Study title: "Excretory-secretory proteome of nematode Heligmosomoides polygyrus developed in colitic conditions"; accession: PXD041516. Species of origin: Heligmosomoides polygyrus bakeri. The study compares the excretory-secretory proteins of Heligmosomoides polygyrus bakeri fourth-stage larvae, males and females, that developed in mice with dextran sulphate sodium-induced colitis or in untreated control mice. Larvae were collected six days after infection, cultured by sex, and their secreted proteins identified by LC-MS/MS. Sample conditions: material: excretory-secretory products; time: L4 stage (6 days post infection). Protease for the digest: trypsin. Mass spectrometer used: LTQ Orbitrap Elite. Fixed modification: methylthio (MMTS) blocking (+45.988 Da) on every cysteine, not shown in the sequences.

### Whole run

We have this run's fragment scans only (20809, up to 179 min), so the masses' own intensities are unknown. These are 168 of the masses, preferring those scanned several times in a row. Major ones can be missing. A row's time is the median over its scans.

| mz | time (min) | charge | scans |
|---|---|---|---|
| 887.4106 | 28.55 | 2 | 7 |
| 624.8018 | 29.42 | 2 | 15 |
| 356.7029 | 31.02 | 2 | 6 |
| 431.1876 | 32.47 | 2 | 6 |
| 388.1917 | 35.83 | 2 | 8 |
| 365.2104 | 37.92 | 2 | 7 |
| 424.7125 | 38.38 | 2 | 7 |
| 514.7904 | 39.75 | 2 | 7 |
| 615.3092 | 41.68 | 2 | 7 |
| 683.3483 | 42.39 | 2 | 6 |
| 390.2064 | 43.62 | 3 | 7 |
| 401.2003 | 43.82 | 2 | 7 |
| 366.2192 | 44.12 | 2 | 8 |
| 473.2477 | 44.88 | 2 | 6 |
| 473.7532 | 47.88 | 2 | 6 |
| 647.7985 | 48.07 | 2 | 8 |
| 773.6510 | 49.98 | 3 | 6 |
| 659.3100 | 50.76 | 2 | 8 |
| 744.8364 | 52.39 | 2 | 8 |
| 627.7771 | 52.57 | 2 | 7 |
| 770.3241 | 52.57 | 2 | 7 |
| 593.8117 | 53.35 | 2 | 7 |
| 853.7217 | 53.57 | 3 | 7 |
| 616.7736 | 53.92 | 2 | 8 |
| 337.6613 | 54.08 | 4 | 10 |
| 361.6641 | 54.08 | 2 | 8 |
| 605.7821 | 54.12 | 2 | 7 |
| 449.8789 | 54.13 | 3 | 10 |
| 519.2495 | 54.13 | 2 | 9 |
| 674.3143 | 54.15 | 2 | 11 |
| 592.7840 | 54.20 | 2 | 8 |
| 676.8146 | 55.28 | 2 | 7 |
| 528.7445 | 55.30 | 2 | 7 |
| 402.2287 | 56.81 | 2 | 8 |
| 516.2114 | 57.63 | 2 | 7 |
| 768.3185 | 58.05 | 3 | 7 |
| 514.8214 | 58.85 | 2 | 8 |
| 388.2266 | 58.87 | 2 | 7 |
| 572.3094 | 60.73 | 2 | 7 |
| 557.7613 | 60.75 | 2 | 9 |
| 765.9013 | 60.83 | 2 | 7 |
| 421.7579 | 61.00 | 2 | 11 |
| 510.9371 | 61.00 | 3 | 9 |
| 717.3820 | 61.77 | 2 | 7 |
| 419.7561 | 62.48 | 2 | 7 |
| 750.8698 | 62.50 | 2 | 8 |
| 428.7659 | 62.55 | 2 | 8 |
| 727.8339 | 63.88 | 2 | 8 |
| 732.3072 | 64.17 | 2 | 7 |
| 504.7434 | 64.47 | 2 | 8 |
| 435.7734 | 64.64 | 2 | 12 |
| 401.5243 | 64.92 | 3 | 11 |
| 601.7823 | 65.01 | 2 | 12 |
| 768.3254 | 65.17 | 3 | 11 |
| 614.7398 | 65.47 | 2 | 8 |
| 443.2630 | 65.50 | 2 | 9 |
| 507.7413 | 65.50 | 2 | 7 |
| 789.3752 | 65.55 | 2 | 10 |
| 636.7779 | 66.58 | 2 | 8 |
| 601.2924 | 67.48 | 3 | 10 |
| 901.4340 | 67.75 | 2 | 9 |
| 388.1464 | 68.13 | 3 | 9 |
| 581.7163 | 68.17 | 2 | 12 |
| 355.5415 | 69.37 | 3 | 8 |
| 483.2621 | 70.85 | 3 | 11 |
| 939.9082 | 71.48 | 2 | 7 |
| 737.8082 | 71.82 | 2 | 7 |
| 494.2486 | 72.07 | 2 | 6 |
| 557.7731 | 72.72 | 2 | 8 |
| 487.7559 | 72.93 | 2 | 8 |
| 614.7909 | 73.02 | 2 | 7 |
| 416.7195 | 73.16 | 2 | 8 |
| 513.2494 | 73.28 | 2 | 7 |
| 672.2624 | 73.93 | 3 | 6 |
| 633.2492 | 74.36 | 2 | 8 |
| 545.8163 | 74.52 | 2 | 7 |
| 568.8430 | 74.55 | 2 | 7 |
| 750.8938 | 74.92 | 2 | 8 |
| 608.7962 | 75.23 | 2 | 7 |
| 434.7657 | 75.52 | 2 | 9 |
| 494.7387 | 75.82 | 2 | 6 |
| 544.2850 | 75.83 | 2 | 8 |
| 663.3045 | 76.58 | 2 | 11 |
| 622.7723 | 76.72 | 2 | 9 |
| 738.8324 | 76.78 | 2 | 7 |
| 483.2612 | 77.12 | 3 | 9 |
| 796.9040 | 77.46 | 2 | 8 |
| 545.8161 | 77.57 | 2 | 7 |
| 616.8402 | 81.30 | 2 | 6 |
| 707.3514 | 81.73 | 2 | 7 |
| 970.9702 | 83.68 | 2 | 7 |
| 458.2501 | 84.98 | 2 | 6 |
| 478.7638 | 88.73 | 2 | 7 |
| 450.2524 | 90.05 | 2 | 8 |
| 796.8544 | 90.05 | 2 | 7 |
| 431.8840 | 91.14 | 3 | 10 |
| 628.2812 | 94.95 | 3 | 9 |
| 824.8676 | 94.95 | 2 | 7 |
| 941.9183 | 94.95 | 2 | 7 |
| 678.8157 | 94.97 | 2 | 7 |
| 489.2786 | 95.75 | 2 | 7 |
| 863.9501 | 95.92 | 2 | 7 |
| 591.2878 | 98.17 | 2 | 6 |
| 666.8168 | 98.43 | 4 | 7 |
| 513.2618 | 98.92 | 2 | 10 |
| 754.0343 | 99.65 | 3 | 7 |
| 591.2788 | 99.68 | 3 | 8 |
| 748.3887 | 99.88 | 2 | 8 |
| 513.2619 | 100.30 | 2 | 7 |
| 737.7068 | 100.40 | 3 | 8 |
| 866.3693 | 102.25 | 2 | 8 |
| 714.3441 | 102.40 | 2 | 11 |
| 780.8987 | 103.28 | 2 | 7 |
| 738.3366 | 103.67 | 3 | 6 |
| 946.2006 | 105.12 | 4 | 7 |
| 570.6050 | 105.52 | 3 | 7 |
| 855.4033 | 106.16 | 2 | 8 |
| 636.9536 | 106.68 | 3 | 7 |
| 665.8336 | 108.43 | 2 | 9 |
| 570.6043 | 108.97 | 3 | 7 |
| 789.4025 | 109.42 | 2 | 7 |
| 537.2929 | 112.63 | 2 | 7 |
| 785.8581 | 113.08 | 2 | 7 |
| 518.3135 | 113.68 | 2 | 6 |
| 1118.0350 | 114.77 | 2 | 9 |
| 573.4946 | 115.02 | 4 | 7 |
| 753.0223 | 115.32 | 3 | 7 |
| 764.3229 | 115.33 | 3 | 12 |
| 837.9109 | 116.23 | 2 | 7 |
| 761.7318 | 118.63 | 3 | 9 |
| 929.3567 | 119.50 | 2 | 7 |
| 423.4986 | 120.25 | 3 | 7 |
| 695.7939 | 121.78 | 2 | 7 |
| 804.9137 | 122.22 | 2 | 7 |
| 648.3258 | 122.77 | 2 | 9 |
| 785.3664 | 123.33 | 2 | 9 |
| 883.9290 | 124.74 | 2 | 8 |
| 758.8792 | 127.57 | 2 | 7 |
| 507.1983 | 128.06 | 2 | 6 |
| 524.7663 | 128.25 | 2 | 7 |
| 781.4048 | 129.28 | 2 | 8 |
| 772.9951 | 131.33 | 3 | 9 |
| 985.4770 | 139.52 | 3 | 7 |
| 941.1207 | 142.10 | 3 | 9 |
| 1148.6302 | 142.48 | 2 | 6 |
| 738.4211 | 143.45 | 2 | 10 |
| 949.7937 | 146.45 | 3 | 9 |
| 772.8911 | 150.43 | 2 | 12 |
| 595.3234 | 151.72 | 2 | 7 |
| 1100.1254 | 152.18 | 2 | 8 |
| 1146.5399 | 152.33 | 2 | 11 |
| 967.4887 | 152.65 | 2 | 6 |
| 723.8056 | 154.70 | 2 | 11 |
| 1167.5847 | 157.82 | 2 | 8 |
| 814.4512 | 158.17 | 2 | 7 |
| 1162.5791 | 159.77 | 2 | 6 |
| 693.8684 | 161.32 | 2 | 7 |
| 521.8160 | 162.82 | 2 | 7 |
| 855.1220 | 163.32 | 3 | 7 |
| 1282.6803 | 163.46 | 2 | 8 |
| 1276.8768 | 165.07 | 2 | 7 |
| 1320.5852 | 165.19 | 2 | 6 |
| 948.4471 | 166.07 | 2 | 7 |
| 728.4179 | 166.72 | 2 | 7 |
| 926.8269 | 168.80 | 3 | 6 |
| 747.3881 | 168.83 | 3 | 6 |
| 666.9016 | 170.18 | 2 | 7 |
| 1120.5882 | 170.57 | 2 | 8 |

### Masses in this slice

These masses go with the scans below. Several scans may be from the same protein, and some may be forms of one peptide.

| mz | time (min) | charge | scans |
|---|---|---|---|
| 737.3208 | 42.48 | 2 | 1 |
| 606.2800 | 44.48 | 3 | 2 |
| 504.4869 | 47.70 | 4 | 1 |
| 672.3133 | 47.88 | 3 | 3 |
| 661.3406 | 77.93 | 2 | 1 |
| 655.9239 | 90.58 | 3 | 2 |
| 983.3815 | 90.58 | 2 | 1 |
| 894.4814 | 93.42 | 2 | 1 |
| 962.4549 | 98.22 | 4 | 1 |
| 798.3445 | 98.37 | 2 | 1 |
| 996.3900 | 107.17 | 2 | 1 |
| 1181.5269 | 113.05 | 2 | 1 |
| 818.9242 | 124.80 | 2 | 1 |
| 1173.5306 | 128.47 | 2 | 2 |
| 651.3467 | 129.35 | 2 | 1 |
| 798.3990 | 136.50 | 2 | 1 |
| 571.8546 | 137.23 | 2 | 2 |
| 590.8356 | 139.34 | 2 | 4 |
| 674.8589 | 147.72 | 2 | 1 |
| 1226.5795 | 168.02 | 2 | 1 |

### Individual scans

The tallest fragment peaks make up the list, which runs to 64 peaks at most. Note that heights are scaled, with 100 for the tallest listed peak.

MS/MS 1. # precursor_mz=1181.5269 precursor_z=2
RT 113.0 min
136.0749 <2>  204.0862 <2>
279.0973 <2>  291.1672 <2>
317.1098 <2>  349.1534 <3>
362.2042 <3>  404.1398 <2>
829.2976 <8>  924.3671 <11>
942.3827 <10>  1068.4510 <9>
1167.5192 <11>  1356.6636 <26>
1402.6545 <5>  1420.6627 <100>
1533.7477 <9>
Fragment ions:
136.0749,immonium Y
279.0973,b2
291.1672,y3
317.1098,SDN internal
349.1534,NSF internal
362.2042,y4
404.1398,SDNS internal
829.2976,b7
924.3671,b8-H2O
942.3827,b8
1068.4510,y10
1167.5192,y11
1356.6636,y14-CH4SO
1402.6545,y14-H2O
1420.6627,y14
1533.7477,y15
Matches: {"YDSDNSFLPGVVDTDDLM(ox)ASGK": "90%"}
From: Transthyretin-like family protein (HPBE_LOCUS10974, A0A183FSN3)

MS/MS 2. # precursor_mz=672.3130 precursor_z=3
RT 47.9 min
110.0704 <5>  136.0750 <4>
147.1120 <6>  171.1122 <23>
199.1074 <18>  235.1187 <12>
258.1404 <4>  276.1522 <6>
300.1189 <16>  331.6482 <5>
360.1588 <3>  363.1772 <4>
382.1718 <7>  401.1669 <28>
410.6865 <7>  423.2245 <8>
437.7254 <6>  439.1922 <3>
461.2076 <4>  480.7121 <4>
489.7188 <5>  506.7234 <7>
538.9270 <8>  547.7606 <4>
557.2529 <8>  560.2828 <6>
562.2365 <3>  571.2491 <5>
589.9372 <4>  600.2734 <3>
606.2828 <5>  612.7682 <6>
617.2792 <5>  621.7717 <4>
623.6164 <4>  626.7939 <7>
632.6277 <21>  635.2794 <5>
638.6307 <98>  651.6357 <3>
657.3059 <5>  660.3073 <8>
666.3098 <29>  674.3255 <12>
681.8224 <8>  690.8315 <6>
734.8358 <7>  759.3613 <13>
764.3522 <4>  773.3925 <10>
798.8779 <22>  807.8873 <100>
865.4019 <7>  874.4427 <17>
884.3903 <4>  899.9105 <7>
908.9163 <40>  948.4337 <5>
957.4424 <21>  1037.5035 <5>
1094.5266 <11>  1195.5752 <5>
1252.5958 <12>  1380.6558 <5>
Fragment ions:
110.0704,immonium H
136.0750,immonium Y
147.1120,y1
171.1122,a2
199.1074,b2
235.1187,PH internal
276.1522,y2
300.1189,PSD internal
363.1772,PHQ internal
382.1718,b7++
401.1669,b4
410.6865,b8++
423.2245,y3
437.7254,y7++
461.2076,b9++
480.7121,b10-H2O++
489.7188,b10++
560.2828,y4
571.2491,b11++
606.2828,y16+++
612.7682,b12-H2O++
621.7717,b12++
635.2794,b6
638.6307,y17+++
657.3059,y5-NH3
666.3098,precursor-H2O+++
674.3255,y5
681.8224,y12-H2O++
690.8315,y12++
759.3613,y13++
773.3925,y6
798.8779,y14-H2O++
807.8873,y14++
865.4019,y15++
874.4427,y7
899.9105,y16-H2O++
908.9163,y16++
948.4337,y17-H2O++
957.4424,y17++
1037.5035,y8
1094.5266,y9
1195.5752,y10
1252.5958,y11
1380.6558,y12
Matches: {"TPSDPHQGTGYTVNHFEK": "99%"}
From: FAD_binding_3 domain-containing protein (HPBE_LOCUS4732, A0A183FED7)

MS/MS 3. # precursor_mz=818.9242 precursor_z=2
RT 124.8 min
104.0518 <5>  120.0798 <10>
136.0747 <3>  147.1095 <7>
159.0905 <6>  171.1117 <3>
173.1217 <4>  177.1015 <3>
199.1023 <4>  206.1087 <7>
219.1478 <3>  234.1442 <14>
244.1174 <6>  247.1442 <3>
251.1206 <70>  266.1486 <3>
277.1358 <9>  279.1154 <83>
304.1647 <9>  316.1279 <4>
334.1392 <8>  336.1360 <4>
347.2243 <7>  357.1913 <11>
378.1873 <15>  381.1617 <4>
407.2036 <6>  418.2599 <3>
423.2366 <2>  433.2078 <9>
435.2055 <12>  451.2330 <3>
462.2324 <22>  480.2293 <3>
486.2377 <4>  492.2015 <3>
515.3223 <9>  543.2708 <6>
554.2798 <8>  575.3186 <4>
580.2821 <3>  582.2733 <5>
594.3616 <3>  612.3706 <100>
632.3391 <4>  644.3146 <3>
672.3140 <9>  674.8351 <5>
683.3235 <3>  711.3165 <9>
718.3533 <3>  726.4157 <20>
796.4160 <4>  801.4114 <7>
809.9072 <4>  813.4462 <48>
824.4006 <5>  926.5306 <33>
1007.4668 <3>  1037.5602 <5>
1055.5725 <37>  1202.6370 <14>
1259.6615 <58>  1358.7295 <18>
Fragment ions:
104.0518,immonium M
120.0798,immonium F
219.1478,FV-CO internal
234.1442,y2
247.1442,FV internal
251.1206,a2
266.1486,PPA internal
279.1154,b2
304.1647,FVG internal
316.1279,GFE-H2O internal
334.1392,GFE internal
347.2243,y3
378.1873,b3
433.2078,VGFE internal
435.2055,b4
451.2330,FVGF internal
515.3223,y5
554.2798,a5
582.2733,b5
594.3616,y6-H2O
612.3706,y6
683.3235,a6
711.3165,b6
726.4157,y7
796.4160,y8-NH3
813.4462,y8
824.4006,b7
926.5306,y9
1007.4668,b9-H2O
1037.5602,y10-H2O
1055.5725,y10
1202.6370,y11
1259.6615,y12
1358.7295,y13
Matches: {"MFVGFEISNPPALSK": "99%"}
From: PAZ domain-containing protein (HPBE_LOCUS14784, A0A183G0Y0)

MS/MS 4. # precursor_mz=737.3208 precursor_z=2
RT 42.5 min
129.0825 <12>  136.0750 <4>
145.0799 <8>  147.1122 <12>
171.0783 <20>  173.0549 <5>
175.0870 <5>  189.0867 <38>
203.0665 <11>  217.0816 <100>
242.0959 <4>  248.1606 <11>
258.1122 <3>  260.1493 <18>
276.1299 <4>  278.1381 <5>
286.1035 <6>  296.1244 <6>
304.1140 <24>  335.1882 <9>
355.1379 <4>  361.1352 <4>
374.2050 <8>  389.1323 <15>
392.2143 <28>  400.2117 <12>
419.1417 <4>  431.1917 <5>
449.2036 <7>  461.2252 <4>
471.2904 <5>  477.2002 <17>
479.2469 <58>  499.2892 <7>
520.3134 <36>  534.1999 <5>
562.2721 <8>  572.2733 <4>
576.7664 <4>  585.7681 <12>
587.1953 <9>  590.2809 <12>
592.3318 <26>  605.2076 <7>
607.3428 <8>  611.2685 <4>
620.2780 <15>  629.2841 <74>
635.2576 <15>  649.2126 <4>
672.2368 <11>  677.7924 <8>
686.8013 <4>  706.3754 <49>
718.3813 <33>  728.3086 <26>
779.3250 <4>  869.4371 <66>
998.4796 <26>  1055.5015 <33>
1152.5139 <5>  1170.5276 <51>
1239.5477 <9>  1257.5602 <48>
Fragment ions:
136.0750,immonium Y
147.1122,y1
173.0549,N(deam)G internal
189.0867,a2
203.0665,DS internal
217.0816,b2
248.1606,y2
286.1035,b3-H2O
304.1140,b3
374.2050,y4-H2O
389.1323,SN(deam)GE internal
392.2143,y4
419.1417,b4
479.2469,y5
576.7664,y11-H2O++
585.7681,y11++
587.1953,b6-H2O
592.3318,y6
605.2076,b6
620.2780,y12-H2O++
629.2841,y12++
677.7924,y13-H2O++
686.8013,y13++
706.3754,y7
869.4371,y8
998.4796,y9
1055.5015,y10
1152.5139,y11-H2O
1170.5276,y11
1239.5477,y12-H2O
1257.5602,y12
Matches: {"TDSN(deam)GEYNLSGSTK": "99%"}
From: Transthyretin-like family protein (HPBE_LOCUS10974, A0A183FSN3)

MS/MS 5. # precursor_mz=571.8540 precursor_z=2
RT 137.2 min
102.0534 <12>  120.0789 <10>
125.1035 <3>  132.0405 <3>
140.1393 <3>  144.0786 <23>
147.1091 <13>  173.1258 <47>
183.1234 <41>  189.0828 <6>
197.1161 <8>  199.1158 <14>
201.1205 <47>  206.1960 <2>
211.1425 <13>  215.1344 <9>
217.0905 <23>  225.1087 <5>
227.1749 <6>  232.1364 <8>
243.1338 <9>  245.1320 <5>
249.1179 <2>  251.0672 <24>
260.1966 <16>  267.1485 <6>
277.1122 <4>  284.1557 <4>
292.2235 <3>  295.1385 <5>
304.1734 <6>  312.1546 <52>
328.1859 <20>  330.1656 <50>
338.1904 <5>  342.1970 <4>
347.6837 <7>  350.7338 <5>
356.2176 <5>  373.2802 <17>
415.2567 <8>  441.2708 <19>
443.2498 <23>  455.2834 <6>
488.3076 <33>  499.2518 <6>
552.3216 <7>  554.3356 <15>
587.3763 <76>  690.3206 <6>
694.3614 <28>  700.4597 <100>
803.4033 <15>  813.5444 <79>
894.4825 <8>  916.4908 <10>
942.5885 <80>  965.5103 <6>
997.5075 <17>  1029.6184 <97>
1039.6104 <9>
Fragment ions:
102.0534,immonium E
173.1258,a2
201.1205,b2
227.1749,LI internal
243.1338,EL internal
260.1966,y2
312.1546,b3-H2O
328.1859,IVD internal
330.1656,b3
350.7338,y6++
356.2176,ELI internal
373.2802,y3
415.2567,a4
441.2708,LIVD internal
443.2498,b4
455.2834,ELIV internal
488.3076,y4
587.3763,y5
700.4597,y6
813.5444,y7
942.5885,y8
1029.6184,y9
Matches: {"LSELIVDILK": "99%"}
From: PAZ domain-containing protein (HPBE_LOCUS14784, A0A183G0Y0)

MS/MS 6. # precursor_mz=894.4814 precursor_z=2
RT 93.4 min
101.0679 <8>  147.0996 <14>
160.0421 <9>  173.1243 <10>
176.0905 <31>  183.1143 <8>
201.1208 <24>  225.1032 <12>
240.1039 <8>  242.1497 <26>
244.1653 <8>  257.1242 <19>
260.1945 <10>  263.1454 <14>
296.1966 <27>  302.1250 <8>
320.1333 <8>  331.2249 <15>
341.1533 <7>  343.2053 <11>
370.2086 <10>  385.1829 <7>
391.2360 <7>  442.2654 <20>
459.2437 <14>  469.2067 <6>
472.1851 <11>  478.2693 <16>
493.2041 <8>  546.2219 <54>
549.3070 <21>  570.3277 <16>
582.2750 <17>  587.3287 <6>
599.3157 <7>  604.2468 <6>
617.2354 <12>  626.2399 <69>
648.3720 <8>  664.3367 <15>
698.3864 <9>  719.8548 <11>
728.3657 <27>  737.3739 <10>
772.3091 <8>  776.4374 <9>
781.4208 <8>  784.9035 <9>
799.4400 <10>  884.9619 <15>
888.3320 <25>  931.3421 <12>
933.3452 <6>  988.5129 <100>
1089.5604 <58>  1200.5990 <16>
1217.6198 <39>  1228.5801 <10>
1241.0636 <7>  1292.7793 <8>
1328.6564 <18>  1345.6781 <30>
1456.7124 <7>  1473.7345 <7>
Fragment ions:
183.1143,b2-H2O
201.1208,b2
242.1497,LQ internal
257.1242,QQ internal
260.1945,y2
296.1966,b3-H2O
370.2086,LQQ internal
385.1829,QQQ internal
391.2360,y3
442.2654,b4
478.2693,y4
549.3070,y5
570.3277,b5
648.3720,y6
664.3367,y12-H2O++
698.3864,b6
728.3657,y13-H2O++
737.3739,y13++
776.4374,y7
781.4208,b7-H2O
784.9035,y14-H2O++
799.4400,b7
884.9619,precursor-H2O++
988.5129,y9
1089.5604,y10
1200.5990,y11-NH3
1217.6198,y11
1328.6564,y12-NH3
1345.6781,y12
1456.7124,y13-NH3
1473.7345,y13
Matches: {"VTLQQQTPDQVASMIK picked at isotope +1": "90%"}
From: PAZ domain-containing protein (HPBE_LOCUS14784, A0A183G0Y0)

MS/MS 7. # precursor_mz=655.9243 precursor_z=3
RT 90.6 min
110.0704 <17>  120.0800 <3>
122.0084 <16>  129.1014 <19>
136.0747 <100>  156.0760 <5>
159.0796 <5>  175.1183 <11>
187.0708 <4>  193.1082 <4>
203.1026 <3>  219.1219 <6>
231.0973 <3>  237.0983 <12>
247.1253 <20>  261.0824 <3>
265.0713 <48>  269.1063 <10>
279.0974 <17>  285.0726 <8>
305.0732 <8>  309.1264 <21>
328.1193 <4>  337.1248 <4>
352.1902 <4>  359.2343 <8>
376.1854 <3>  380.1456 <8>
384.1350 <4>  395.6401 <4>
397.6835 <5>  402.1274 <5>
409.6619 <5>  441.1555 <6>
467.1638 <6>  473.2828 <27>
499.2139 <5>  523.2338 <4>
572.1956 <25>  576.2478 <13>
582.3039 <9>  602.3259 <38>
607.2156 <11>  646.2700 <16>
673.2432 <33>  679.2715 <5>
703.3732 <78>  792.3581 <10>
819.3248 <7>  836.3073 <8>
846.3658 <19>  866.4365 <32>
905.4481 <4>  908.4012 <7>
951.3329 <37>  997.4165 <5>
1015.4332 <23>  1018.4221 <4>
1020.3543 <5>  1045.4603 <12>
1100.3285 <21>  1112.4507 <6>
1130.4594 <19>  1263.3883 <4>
Fragment ions:
110.0704,immonium H
136.0747,immonium Y
175.1183,y1
203.1026,TE-CO internal
231.0973,TE internal
269.1063,b2
279.0974,YD internal
328.1193,b6-H2O++
337.1248,b6++
352.1902,y6++
380.1456,TYD internal
384.1350,b3
441.1555,b4
467.1638,b8-H2O++
473.2828,y4
499.2139,y8-H2O++
572.1956,b5
602.3259,y5
673.2432,b6
703.3732,y6
836.3073,b7
866.4365,y7
951.3329,b8
997.4165,y8-H2O
1015.4332,y8
1100.3285,b9
1112.4507,y9-H2O
1130.4594,y9
1263.3883,b10
Matches: {"HMDGMTYDCYTENIAR": "99%"}
From: FAD_binding_3 domain-containing protein (HPBE_LOCUS4732, A0A183FED7)

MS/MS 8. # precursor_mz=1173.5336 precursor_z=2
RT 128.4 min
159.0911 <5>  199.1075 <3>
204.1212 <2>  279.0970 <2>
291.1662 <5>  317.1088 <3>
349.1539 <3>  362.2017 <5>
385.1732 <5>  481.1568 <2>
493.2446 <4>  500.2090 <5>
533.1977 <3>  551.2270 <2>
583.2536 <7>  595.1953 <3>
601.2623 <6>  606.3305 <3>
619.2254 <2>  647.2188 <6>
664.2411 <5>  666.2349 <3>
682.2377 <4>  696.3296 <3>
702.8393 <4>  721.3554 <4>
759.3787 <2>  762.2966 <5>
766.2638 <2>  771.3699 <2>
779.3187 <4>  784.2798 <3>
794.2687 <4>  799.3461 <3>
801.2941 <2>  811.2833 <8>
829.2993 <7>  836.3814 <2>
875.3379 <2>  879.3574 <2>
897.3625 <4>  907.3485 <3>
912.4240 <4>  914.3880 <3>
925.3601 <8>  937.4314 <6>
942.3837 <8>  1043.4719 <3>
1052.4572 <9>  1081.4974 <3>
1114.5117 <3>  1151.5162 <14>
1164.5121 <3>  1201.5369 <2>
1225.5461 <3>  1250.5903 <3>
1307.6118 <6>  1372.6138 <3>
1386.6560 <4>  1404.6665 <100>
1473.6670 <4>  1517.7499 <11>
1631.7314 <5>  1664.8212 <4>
Compared with scan 1, this peptide measures about 15.99 Da lighter. The peaks in common include scan 1's b2, b7, b8, y3 and y4. Moved by the same mass: that scan's y10 to 1052.4572, y11 to 1151.5162, y14 to 1404.6665, y15 to 1517.7499.
Fragment ions:
279.0970,b2
291.1662,y3
317.1088,SDN internal
362.2017,y4
481.1568,b4
493.2446,y5
595.1953,b5
606.3305,y6
682.2377,b6
702.8393,y14++
721.3554,y7
759.3787,y15++
811.2833,b7-H2O
829.2993,b7
836.3814,y8
914.3880,a8
925.3601,b8-NH3
937.4314,y9
942.3837,b8
1052.4572,y10
1151.5162,y11
1164.5121,precursor-H2O++
1250.5903,y12
1307.6118,y13
1386.6560,y14-H2O
1404.6665,y14
1517.7499,y15
1664.8212,y16
Matches: {"YDSDNSFLPGVVDTDDLMASGK": "90%"}
From: Transthyretin-like family protein (HPBE_LOCUS10974, A0A183FSN3)

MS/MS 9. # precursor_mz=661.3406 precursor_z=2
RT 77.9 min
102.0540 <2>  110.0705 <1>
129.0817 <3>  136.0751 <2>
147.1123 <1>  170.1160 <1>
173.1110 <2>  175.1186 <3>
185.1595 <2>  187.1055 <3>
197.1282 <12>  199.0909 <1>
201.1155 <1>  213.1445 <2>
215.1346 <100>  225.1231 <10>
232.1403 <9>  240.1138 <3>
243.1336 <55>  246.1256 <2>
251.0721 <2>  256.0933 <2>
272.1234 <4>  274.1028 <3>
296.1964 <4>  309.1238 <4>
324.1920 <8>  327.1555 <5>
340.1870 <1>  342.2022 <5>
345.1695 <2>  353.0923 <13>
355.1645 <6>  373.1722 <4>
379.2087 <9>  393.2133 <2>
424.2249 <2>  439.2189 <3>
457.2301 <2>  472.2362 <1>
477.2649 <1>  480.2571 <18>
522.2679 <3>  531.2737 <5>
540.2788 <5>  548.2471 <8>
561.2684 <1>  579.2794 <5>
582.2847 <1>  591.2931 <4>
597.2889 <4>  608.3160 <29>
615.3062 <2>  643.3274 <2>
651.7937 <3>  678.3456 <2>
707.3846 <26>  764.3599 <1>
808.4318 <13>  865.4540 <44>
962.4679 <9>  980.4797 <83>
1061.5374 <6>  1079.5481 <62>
Fragment ions:
102.0540,a1
175.1186,y1
225.1231,b2-H2O
232.1403,y2
243.1336,b2
256.0933,DGT-H2O internal
272.1234,VDG internal
274.1028,DGT internal
324.1920,b3-H2O
342.2022,b3
373.1722,VDGT internal
379.2087,y3
424.2249,y8-H2O++
439.2189,b4-H2O
457.2301,b4
480.2571,y4
531.2737,y10-H2O++
540.2788,y10++
591.2931,y5-NH3
597.2889,b6-H2O
608.3160,y5
707.3846,y6
808.4318,y7
865.4540,y8
962.4679,y9-H2O
980.4797,y9
1061.5374,y10-H2O
1079.5481,y10
Matches: {"EIVDGTVQTFGR": "99%"}
From: HTH_48 domain-containing protein (HPBE_LOCUS15560, A0A183G2M0)

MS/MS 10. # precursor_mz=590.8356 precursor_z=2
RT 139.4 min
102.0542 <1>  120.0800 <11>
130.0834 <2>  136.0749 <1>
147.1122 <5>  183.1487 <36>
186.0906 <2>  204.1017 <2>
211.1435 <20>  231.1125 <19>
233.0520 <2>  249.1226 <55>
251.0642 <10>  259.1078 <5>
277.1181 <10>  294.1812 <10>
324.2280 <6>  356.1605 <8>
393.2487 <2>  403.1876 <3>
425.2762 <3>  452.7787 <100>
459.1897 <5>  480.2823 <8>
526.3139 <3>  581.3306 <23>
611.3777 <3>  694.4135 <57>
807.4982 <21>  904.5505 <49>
Fragment ions: -
Matches: no peptide assigned

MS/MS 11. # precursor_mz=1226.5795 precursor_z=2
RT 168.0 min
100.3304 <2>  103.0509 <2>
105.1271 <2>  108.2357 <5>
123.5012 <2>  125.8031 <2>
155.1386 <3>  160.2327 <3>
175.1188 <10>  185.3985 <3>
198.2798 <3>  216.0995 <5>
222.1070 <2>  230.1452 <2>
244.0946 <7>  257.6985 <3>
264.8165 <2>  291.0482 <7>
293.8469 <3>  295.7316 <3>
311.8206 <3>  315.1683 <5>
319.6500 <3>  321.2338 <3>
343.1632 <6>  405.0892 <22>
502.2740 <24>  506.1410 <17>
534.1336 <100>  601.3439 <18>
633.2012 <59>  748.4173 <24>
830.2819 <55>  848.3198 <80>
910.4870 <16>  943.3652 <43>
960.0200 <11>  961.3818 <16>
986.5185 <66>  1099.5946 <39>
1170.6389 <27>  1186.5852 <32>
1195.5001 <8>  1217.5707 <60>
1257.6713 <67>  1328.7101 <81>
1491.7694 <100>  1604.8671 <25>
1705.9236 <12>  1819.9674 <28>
Fragment ions:
175.1188,y1
216.0995,NT internal
244.0946,NE internal
291.0482,b2
315.1683,VNT internal
343.1632,NEV internal
405.0892,b3
502.2740,y4
506.1410,a4
534.1336,b4
601.3439,y5
633.2012,b5
748.4173,y6
830.2819,b7-H2O
910.4870,y16++
943.3652,b8-H2O
960.0200,y17++
961.3818,b8
986.5185,y8
1099.5946,y9
1170.6389,y10
1217.5707,precursor-H2O++
1257.6713,y11
1328.7101,y12
1491.7694,y13
1604.8671,y14
1705.9236,y15
1819.9674,y16
Matches: {"(+26)-CDNEVNTLYASALHTFVNNVR": "85%"}
From: FAD_binding_3 domain-containing protein (HPBE_LOCUS4732, A0A183FED7)

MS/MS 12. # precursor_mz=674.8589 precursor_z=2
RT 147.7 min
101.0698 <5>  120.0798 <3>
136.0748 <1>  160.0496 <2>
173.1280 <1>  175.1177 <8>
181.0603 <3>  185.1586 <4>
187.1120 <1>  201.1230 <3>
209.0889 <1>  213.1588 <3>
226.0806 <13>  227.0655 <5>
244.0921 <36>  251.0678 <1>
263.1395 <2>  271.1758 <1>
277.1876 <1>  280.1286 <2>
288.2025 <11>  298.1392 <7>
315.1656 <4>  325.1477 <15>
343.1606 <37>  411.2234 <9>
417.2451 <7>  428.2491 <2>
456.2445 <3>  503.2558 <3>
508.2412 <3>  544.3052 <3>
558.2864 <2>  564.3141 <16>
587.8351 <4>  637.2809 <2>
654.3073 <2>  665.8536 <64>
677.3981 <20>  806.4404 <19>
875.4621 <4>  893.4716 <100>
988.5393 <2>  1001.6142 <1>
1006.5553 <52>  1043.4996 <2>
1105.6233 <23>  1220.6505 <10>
Fragment ions:
101.0698,a1
120.0798,immonium F
173.1280,IS-CO internal
175.1177,y1
201.1230,IS internal
213.1588,VI internal
226.0806,b2-H2O
227.0655,b2-NH3
244.0921,b2
271.1758,y2-NH3
288.2025,y2
315.1656,a3
325.1477,b3-H2O
343.1606,b3
417.2451,y3
428.2491,a4
456.2445,b4
544.3052,y9-H2O++
564.3141,y4
654.3073,b6-H2O
665.8536,precursor-H2O++
677.3981,y5
806.4404,y6
875.4621,y7-H2O
893.4716,y7
988.5393,y8-H2O
1006.5553,y8
1043.4996,b9-H2O
1105.6233,y9
1220.6505,y10
Matches: {"QDVISELFELR": "99%"}
From: Secreted protein (HPBE_LOCUS21846, A0A183GH33)

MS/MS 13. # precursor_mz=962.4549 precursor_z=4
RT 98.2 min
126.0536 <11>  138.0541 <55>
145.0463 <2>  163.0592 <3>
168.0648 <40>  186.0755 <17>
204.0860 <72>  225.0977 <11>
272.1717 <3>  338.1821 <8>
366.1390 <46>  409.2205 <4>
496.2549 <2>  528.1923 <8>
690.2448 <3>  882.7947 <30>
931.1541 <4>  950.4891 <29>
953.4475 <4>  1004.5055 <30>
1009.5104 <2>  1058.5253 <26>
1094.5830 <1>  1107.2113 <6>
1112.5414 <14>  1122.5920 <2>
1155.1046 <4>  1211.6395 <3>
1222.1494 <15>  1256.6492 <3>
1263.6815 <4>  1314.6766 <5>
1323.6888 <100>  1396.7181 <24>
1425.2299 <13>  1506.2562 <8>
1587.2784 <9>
Fragment ions:
138.0541,oxonium HexNAc fragment
168.0648,oxonium HexNAc-2H2O
186.0755,oxonium HexNAc-H2O
204.0860,oxonium HexNAc
225.0977,b2
272.1717,y2
338.1821,b3
366.1390,oxonium HexHexNAc
409.2205,b4
496.2549,b5
528.1923,oxonium Hex2HexNAc
882.7947,Y1+++
950.4891,Y2+++
1004.5055,Y3+++
1009.5104,b11
1058.5253,Y4+++
1094.5830,y9
1112.5414,Y5+++
1122.5920,b12
1222.1494,Y0++
1323.6888,Y1++
1396.7181,Y1+Fuc++
1425.2299,Y2++
1506.2562,Y3++
1587.2784,Y4++
Matches: {"SHIASGTGGQIIN(HexNAc3Hex4Fuc1)LTSEYITKPR": "90%"}
From: FAD_binding_3 domain-containing protein (HPBE_LOCUS4732, A0A183FED7)

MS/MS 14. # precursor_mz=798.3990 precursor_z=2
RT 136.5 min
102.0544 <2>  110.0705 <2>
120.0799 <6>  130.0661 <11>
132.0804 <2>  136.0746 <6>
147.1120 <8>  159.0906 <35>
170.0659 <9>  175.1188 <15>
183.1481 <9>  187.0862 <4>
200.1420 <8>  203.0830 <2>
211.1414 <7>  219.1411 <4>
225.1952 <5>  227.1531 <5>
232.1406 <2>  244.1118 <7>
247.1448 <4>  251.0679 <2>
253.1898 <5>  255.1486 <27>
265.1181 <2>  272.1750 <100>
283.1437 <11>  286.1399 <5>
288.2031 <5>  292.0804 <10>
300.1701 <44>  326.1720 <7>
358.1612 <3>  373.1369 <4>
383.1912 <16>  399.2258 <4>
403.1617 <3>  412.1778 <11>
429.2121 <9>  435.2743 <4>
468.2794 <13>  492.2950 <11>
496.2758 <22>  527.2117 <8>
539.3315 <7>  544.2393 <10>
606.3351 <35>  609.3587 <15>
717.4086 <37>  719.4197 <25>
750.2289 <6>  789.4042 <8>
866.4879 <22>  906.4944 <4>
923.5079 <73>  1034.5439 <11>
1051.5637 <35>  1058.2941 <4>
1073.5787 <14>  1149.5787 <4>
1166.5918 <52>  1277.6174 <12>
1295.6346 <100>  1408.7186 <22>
Fragment ions:
102.0544,immonium E
120.0799,immonium F
159.0906,immonium W
175.1188,y1
272.1750,a2
288.2031,y2
300.1701,b2
358.1612,LED internal
373.1369,EDQ internal
429.2121,b3
435.2743,y3
492.2950,y4
544.2393,b4
606.3351,y5
719.4197,y6
866.4879,y7
923.5079,y8
1034.5439,y9-NH3
1051.5637,y9
1166.5918,y10
1277.6174,y11-H2O
1295.6346,y11
1408.7186,y12
Matches: {"WLEDQGFINGFIR picked at isotope +1": "90%"}
From: Lipocln_cytosolic_FA-bd_dom domain-containing protein (HPBE_LOCUS17158, A0A183G655)

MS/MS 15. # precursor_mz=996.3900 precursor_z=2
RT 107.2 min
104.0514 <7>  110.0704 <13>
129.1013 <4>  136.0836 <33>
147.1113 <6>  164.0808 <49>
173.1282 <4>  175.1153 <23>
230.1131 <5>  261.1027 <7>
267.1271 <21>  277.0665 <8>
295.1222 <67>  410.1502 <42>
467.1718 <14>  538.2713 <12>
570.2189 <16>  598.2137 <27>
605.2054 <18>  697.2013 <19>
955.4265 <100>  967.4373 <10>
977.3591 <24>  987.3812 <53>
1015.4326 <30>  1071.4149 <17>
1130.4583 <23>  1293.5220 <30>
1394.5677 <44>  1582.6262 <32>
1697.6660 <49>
Relative to scan 7, this peptide measures about 26.01 Da heavier. The peaks in common include that scan's y8 and y9. Moved by the same mass: that scan's b2 to 295.1222, b3 to 410.1502, b4 to 467.1718, b5 to 598.2137, b8 to 977.3591.
Fragment ions:
104.0514,immonium M
110.0704,immonium H
164.0808,b1
267.1271,a2
295.1222,b2
410.1502,b3
467.1718,b4
570.2189,a5
598.2137,b5
977.3591,b8
987.3812,precursor-H2O++
1015.4326,y8
1130.4583,y9
1293.5220,y10
1394.5677,y11
1582.6262,y13
1697.6660,y14
Matches: {"(+26)-HMDGMTYDCYTENIAR": "90%"}
From: FAD_binding_3 domain-containing protein (HPBE_LOCUS4732, A0A183FED7)

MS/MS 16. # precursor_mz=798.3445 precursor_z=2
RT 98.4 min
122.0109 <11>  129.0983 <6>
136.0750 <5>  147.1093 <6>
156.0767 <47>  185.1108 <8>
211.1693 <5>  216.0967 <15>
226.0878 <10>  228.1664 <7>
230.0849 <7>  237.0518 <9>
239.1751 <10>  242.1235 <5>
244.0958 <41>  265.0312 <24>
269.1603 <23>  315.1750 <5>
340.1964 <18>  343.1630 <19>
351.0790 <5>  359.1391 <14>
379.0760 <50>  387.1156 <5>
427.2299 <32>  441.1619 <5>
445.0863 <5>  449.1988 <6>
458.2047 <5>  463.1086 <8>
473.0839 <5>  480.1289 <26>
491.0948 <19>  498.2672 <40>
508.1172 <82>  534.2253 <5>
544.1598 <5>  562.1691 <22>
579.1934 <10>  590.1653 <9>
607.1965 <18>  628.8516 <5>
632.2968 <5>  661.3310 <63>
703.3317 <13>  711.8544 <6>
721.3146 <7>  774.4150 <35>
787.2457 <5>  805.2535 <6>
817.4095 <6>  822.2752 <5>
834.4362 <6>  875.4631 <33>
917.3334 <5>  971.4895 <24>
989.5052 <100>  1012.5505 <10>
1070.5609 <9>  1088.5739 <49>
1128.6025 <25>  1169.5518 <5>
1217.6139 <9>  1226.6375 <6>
Fragment ions:
122.0109,a1
136.0750,immonium Y
156.0767,y1
216.0967,NT internal
265.0312,b2
269.1603,y2
340.1964,y3
343.1630,NEV internal
351.0790,a3
379.0760,b3
427.2299,y4
491.0948,b4-NH3
498.2672,y5
508.1172,b4
661.3310,y6
774.4150,y7
805.2535,b7-NH3
822.2752,b7
875.4631,y8
971.4895,y9-H2O
989.5052,y9
1070.5609,y10-H2O
1088.5739,y10
1217.6139,y11
Matches: {"CDNEVNTLYASALH": "99%"}
From: FAD_binding_3 domain-containing protein (HPBE_LOCUS4732, A0A183FED7)

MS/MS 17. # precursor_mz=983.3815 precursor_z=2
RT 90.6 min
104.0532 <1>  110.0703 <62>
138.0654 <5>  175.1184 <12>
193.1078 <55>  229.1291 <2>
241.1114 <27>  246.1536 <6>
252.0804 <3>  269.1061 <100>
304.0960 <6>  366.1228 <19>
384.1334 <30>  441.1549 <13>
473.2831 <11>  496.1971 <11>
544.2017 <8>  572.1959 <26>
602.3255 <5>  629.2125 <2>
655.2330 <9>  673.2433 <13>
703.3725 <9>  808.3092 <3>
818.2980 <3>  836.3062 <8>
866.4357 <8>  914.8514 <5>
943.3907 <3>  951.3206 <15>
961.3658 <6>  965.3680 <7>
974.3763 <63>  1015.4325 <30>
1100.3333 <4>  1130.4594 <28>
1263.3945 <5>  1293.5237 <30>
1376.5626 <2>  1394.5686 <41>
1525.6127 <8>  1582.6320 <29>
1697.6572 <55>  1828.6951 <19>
The same neutral mass as scan 7, at another charge and at about the same time. Recurring here: scan 7's b10, y1, y4, y5, y6, y7, y8 and y9.
Fragment ions:
104.0532,immonium M
110.0703,immonium H
175.1184,y1
229.1291,y2-NH3
241.1114,a2
246.1536,y2
269.1061,b2
304.0960,MDG internal
366.1228,b3-H2O
384.1334,b3
441.1549,b4
473.2831,y4
544.2017,a5
572.1959,b5
602.3255,y5
655.2330,b6-H2O
673.2433,b6
703.3725,y6
808.3092,a7
818.2980,b7-H2O
836.3062,b7
866.4357,y7
914.8514,y15++
974.3763,precursor-H2O++
1015.4325,y8
1100.3333,b9
1130.4594,y9
1263.3945,b10
1293.5237,y10
1376.5626,y11-H2O
1394.5686,y11
1525.6127,y12
1582.6320,y13
1697.6572,y14
1828.6951,y15
Matches: {"HMDGMTYDCYTENIAR": "99%"}
From: FAD_binding_3 domain-containing protein (HPBE_LOCUS4732, A0A183FED7)

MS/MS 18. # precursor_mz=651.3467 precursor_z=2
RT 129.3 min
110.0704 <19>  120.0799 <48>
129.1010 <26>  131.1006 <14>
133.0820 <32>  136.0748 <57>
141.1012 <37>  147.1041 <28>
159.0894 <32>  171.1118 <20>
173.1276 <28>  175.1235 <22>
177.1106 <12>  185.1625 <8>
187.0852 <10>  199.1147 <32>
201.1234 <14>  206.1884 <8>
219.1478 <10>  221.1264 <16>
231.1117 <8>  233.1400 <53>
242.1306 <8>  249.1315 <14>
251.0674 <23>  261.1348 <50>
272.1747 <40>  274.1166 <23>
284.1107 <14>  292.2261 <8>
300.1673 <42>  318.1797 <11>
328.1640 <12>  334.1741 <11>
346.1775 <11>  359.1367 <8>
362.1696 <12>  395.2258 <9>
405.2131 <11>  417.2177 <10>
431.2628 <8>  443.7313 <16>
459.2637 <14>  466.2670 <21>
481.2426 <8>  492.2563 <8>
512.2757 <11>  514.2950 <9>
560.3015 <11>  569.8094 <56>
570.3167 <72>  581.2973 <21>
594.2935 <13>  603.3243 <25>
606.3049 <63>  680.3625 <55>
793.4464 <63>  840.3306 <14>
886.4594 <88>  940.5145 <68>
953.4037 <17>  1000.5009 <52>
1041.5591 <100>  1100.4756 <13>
Fragment ions:
120.0799,immonium F
129.1010,y1-H2O
136.0748,immonium Y
328.1640,PTF-H2O internal
334.1741,a3
346.1775,PTF internal
362.1696,b3
395.2258,y3
459.2637,PTFI internal
466.2670,y4
512.2757,y9-H2O++
569.8094,y10++
581.2973,y5
680.3625,y6
793.4464,y7
940.5145,y8
1041.5591,y9
Matches: {"YPTFIVDAFTK": "90%"}
From: Phenazine biosynthesis-like domain-containing protein 1 (HPBE_LOCUS17509, A0A183G6Z6)

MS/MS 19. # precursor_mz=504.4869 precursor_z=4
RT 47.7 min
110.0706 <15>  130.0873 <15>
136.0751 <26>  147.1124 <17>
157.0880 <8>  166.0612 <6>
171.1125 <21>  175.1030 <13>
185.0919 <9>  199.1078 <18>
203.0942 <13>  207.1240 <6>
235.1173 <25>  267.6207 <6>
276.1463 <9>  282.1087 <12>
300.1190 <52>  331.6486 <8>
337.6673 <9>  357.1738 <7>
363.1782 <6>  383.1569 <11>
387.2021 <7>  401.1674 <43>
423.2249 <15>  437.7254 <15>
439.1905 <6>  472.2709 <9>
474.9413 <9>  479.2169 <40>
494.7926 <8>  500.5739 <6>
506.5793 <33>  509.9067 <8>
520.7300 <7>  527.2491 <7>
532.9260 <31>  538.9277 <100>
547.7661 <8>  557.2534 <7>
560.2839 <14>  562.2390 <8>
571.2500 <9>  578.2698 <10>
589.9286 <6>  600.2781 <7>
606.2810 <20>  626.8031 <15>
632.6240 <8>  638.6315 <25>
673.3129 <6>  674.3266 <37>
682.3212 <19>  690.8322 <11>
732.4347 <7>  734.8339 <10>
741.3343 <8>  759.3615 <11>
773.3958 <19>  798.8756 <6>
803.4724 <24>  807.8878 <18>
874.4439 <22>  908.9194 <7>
Same neutral mass as scan 2, in a different charge state and at about the same time. Shared peaks include that scan's y7, y7++, y12++, y13++, y14++, y16++, y16+++ and y17+++.
Fragment ions:
110.0706,immonium H
130.0873,y1-NH3
136.0751,immonium Y
147.1124,y1
171.1125,a2
185.0919,PS internal
199.1078,b2
207.1240,PH-CO internal
235.1173,PH internal
282.1087,PSD-H2O internal
300.1190,PSD internal
337.6673,y5++
363.1782,PHQ internal
383.1569,b4-H2O
387.2021,y6++
401.1674,b4
423.2249,y3
437.7254,y7++
506.5793,y13+++
538.9277,y14+++
547.7661,y9++
560.2839,y4
562.2390,b11-H2O++
571.2500,b11++
578.2698,PHQGTG internal
606.2810,y16+++
626.8031,y11++
638.6315,y17+++
674.3266,y5
682.3212,y12-NH3++
690.8322,y12++
759.3615,y13++
773.3958,y6
798.8756,y14-H2O++
807.8878,y14++
874.4439,y7
908.9194,y16++
Matches: {"TPSDPHQGTGYTVNHFEK": "99%"}
From: FAD_binding_3 domain-containing protein (HPBE_LOCUS4732, A0A183FED7)

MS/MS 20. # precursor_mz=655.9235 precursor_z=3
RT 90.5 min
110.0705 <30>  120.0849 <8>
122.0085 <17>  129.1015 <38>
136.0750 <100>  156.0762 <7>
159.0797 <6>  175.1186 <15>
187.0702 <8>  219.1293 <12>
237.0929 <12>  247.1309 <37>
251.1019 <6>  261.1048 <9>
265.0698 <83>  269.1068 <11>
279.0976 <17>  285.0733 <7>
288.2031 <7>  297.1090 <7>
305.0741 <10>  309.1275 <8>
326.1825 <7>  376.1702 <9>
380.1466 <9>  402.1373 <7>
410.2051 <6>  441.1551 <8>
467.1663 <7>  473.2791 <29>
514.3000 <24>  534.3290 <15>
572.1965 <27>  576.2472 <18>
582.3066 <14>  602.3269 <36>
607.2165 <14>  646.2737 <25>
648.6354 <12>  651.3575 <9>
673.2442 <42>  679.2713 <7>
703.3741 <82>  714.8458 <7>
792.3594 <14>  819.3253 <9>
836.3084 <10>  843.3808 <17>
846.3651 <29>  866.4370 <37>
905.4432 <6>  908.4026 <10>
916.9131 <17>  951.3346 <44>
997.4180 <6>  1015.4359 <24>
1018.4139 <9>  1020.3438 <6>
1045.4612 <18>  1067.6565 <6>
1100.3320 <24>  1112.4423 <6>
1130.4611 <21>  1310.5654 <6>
Same neutral mass as scan 17, at another charge and at about the same time. Recurring here: that scan's b9, y1, y4, y5, y6, y7, y8 and y9.
Fragment ions:
110.0705,immonium H
136.0750,immonium Y
175.1186,y1
251.1019,YD-CO internal
269.1068,b2
279.0976,YD internal
380.1466,TYD internal
441.1551,b4
467.1663,b8-H2O++
473.2791,y4
572.1965,b5
602.3269,y5
673.2442,b6
703.3741,y6
836.3084,b7
866.4370,y7
951.3346,b8
997.4180,y8-H2O
1015.4359,y8
1100.3320,b9
1112.4423,y9-H2O
1130.4611,y9
Matches: {"HMDGMTYDCYTENIAR": "99%"}
From: FAD_binding_3 domain-containing protein (HPBE_LOCUS4732, A0A183FED7)

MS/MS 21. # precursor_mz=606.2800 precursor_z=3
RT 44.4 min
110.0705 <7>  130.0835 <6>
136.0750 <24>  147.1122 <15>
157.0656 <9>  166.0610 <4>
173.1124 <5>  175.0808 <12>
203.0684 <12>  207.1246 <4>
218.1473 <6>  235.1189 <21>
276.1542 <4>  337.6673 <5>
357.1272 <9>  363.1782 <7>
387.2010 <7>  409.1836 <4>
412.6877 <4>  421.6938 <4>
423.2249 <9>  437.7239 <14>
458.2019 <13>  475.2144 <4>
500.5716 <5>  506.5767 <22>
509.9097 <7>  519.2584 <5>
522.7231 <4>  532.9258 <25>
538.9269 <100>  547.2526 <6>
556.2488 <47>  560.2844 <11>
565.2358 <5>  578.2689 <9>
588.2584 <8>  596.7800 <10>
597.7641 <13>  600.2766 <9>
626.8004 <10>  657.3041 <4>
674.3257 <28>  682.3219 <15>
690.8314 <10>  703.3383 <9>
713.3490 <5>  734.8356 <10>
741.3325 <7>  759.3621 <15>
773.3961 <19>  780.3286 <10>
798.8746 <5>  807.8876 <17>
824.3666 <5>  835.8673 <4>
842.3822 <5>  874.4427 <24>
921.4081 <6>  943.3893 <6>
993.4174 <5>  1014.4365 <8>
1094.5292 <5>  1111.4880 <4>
Relative to scan 2, the neutral mass is about 198.10 Da lighter. Recurring here: scan 2's y5, y6, y7, y7++, y9, y12++, y13++ and y14++. Moved by the same mass, divided by the ion's charge: that scan's b4 to 203.0684 (b2 here), b12++ to 522.7231 (b10++ here).
Fragment ions:
110.0705,immonium H
136.0750,immonium Y
147.1122,y1
203.0684,b2
207.1246,PH-CO internal
235.1189,PH internal
276.1542,y2
337.6673,y5++
363.1782,PHQ internal
387.2010,y6++
423.2249,y3
437.7239,y7++
506.5767,y13+++
519.2584,y8++
522.7231,b10++
538.9269,y14+++
560.2844,y4
565.2358,b5
578.2689,PHQGTG internal
600.2766,precursor-H2O+++
626.8004,y11++
657.3041,y5-NH3
674.3257,y5
682.3219,y12-NH3++
690.8314,y12++
759.3621,y13++
773.3961,y6
780.3286,b8
798.8746,y14-H2O++
807.8876,y14++
835.8673,b15++
874.4427,y7
943.3893,b9
1094.5292,y9
Matches: {"SDPHQGTGYTVNHFEK": "99%"}
From: FAD_binding_3 domain-containing protein (HPBE_LOCUS4732, A0A183FED7)

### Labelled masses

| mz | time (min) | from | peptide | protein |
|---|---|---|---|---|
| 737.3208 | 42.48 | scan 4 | TDSN(deam)GEYNLSGSTK | Transthyretin-like family protein (A0A183FSN3) |
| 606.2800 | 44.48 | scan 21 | SDPHQGTGYTVNHFEK | FAD_binding_3 domain-containing protein (A0A183FED7) |
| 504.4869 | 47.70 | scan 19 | TPSDPHQGTGYTVNHFEK | FAD_binding_3 domain-containing protein (A0A183FED7) |
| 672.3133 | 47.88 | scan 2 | TPSDPHQGTGYTVNHFEK | FAD_binding_3 domain-containing protein (A0A183FED7) |
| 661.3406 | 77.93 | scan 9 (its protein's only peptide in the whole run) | EIVDGTVQTFGR | HTH_48 domain-containing protein (A0A183G2M0) (rests on one peptide) |
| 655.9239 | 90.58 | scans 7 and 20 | HMDGMTYDCYTENIAR | FAD_binding_3 domain-containing protein (A0A183FED7) |
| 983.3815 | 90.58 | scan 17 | HMDGMTYDCYTENIAR | FAD_binding_3 domain-containing protein (A0A183FED7) |
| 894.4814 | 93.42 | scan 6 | VTLQQQTPDQVASMIK picked at isotope +1 | PAZ domain-containing protein (A0A183G0Y0) |
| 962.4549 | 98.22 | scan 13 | SHIASGTGGQIIN(HexNAc3Hex4Fuc1)LTSEYITKPR | FAD_binding_3 domain-containing protein (A0A183FED7) |
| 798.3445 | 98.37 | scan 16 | CDNEVNTLYASALH | FAD_binding_3 domain-containing protein (A0A183FED7) |
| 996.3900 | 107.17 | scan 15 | (+26)-HMDGMTYDCYTENIAR | FAD_binding_3 domain-containing protein (A0A183FED7) |
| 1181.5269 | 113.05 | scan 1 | YDSDNSFLPGVVDTDDLM(ox)ASGK | Transthyretin-like family protein (A0A183FSN3) |
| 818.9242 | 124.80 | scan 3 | MFVGFEISNPPALSK | PAZ domain-containing protein (A0A183G0Y0) |
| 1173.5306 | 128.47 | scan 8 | YDSDNSFLPGVVDTDDLMASGK | Transthyretin-like family protein (A0A183FSN3) |
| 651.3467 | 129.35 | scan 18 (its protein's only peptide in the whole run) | YPTFIVDAFTK | Phenazine biosynthesis-like domain-containing protein 1 (A0A183G6Z6) (rests on one peptide) |
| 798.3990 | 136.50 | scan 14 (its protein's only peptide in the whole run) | WLEDQGFINGFIR picked at isotope +1 | Lipocln_cytosolic_FA-bd_dom domain-containing protein (A0A183G655) (rests on one peptide) |
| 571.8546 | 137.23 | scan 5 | LSELIVDILK | PAZ domain-containing protein (A0A183G0Y0) |
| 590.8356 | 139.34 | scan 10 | no label | - |
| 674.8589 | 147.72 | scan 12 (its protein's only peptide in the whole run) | QDVISELFELR | Secreted protein (A0A183GH33) (rests on one peptide) |
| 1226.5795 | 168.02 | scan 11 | (+26)-CDNEVNTLYASALHTFVNNVR | FAD_binding_3 domain-containing protein (A0A183FED7) |

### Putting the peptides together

- Scans 1, 4 and 8: 2 peptides of Transthyretin-like family protein (HPBE_LOCUS10974, A0A183FSN3). These scans cover residues 46-81 of its 146 residues.
- Scans 2, 7, 11, 13, 15, 16, 17, 19, 20 and 21: 6 peptides of FAD_binding_3 domain-containing protein (HPBE_LOCUS4732, A0A183FED7). These scans cover residues 68-127 and 133-150 of its 183 residues.
- Scans 3, 5 and 6: 3 peptides of PAZ domain-containing protein (HPBE_LOCUS14784, A0A183G0Y0). These scans cover residues 416-431, 665-679 and 726-735 of its 935 residues.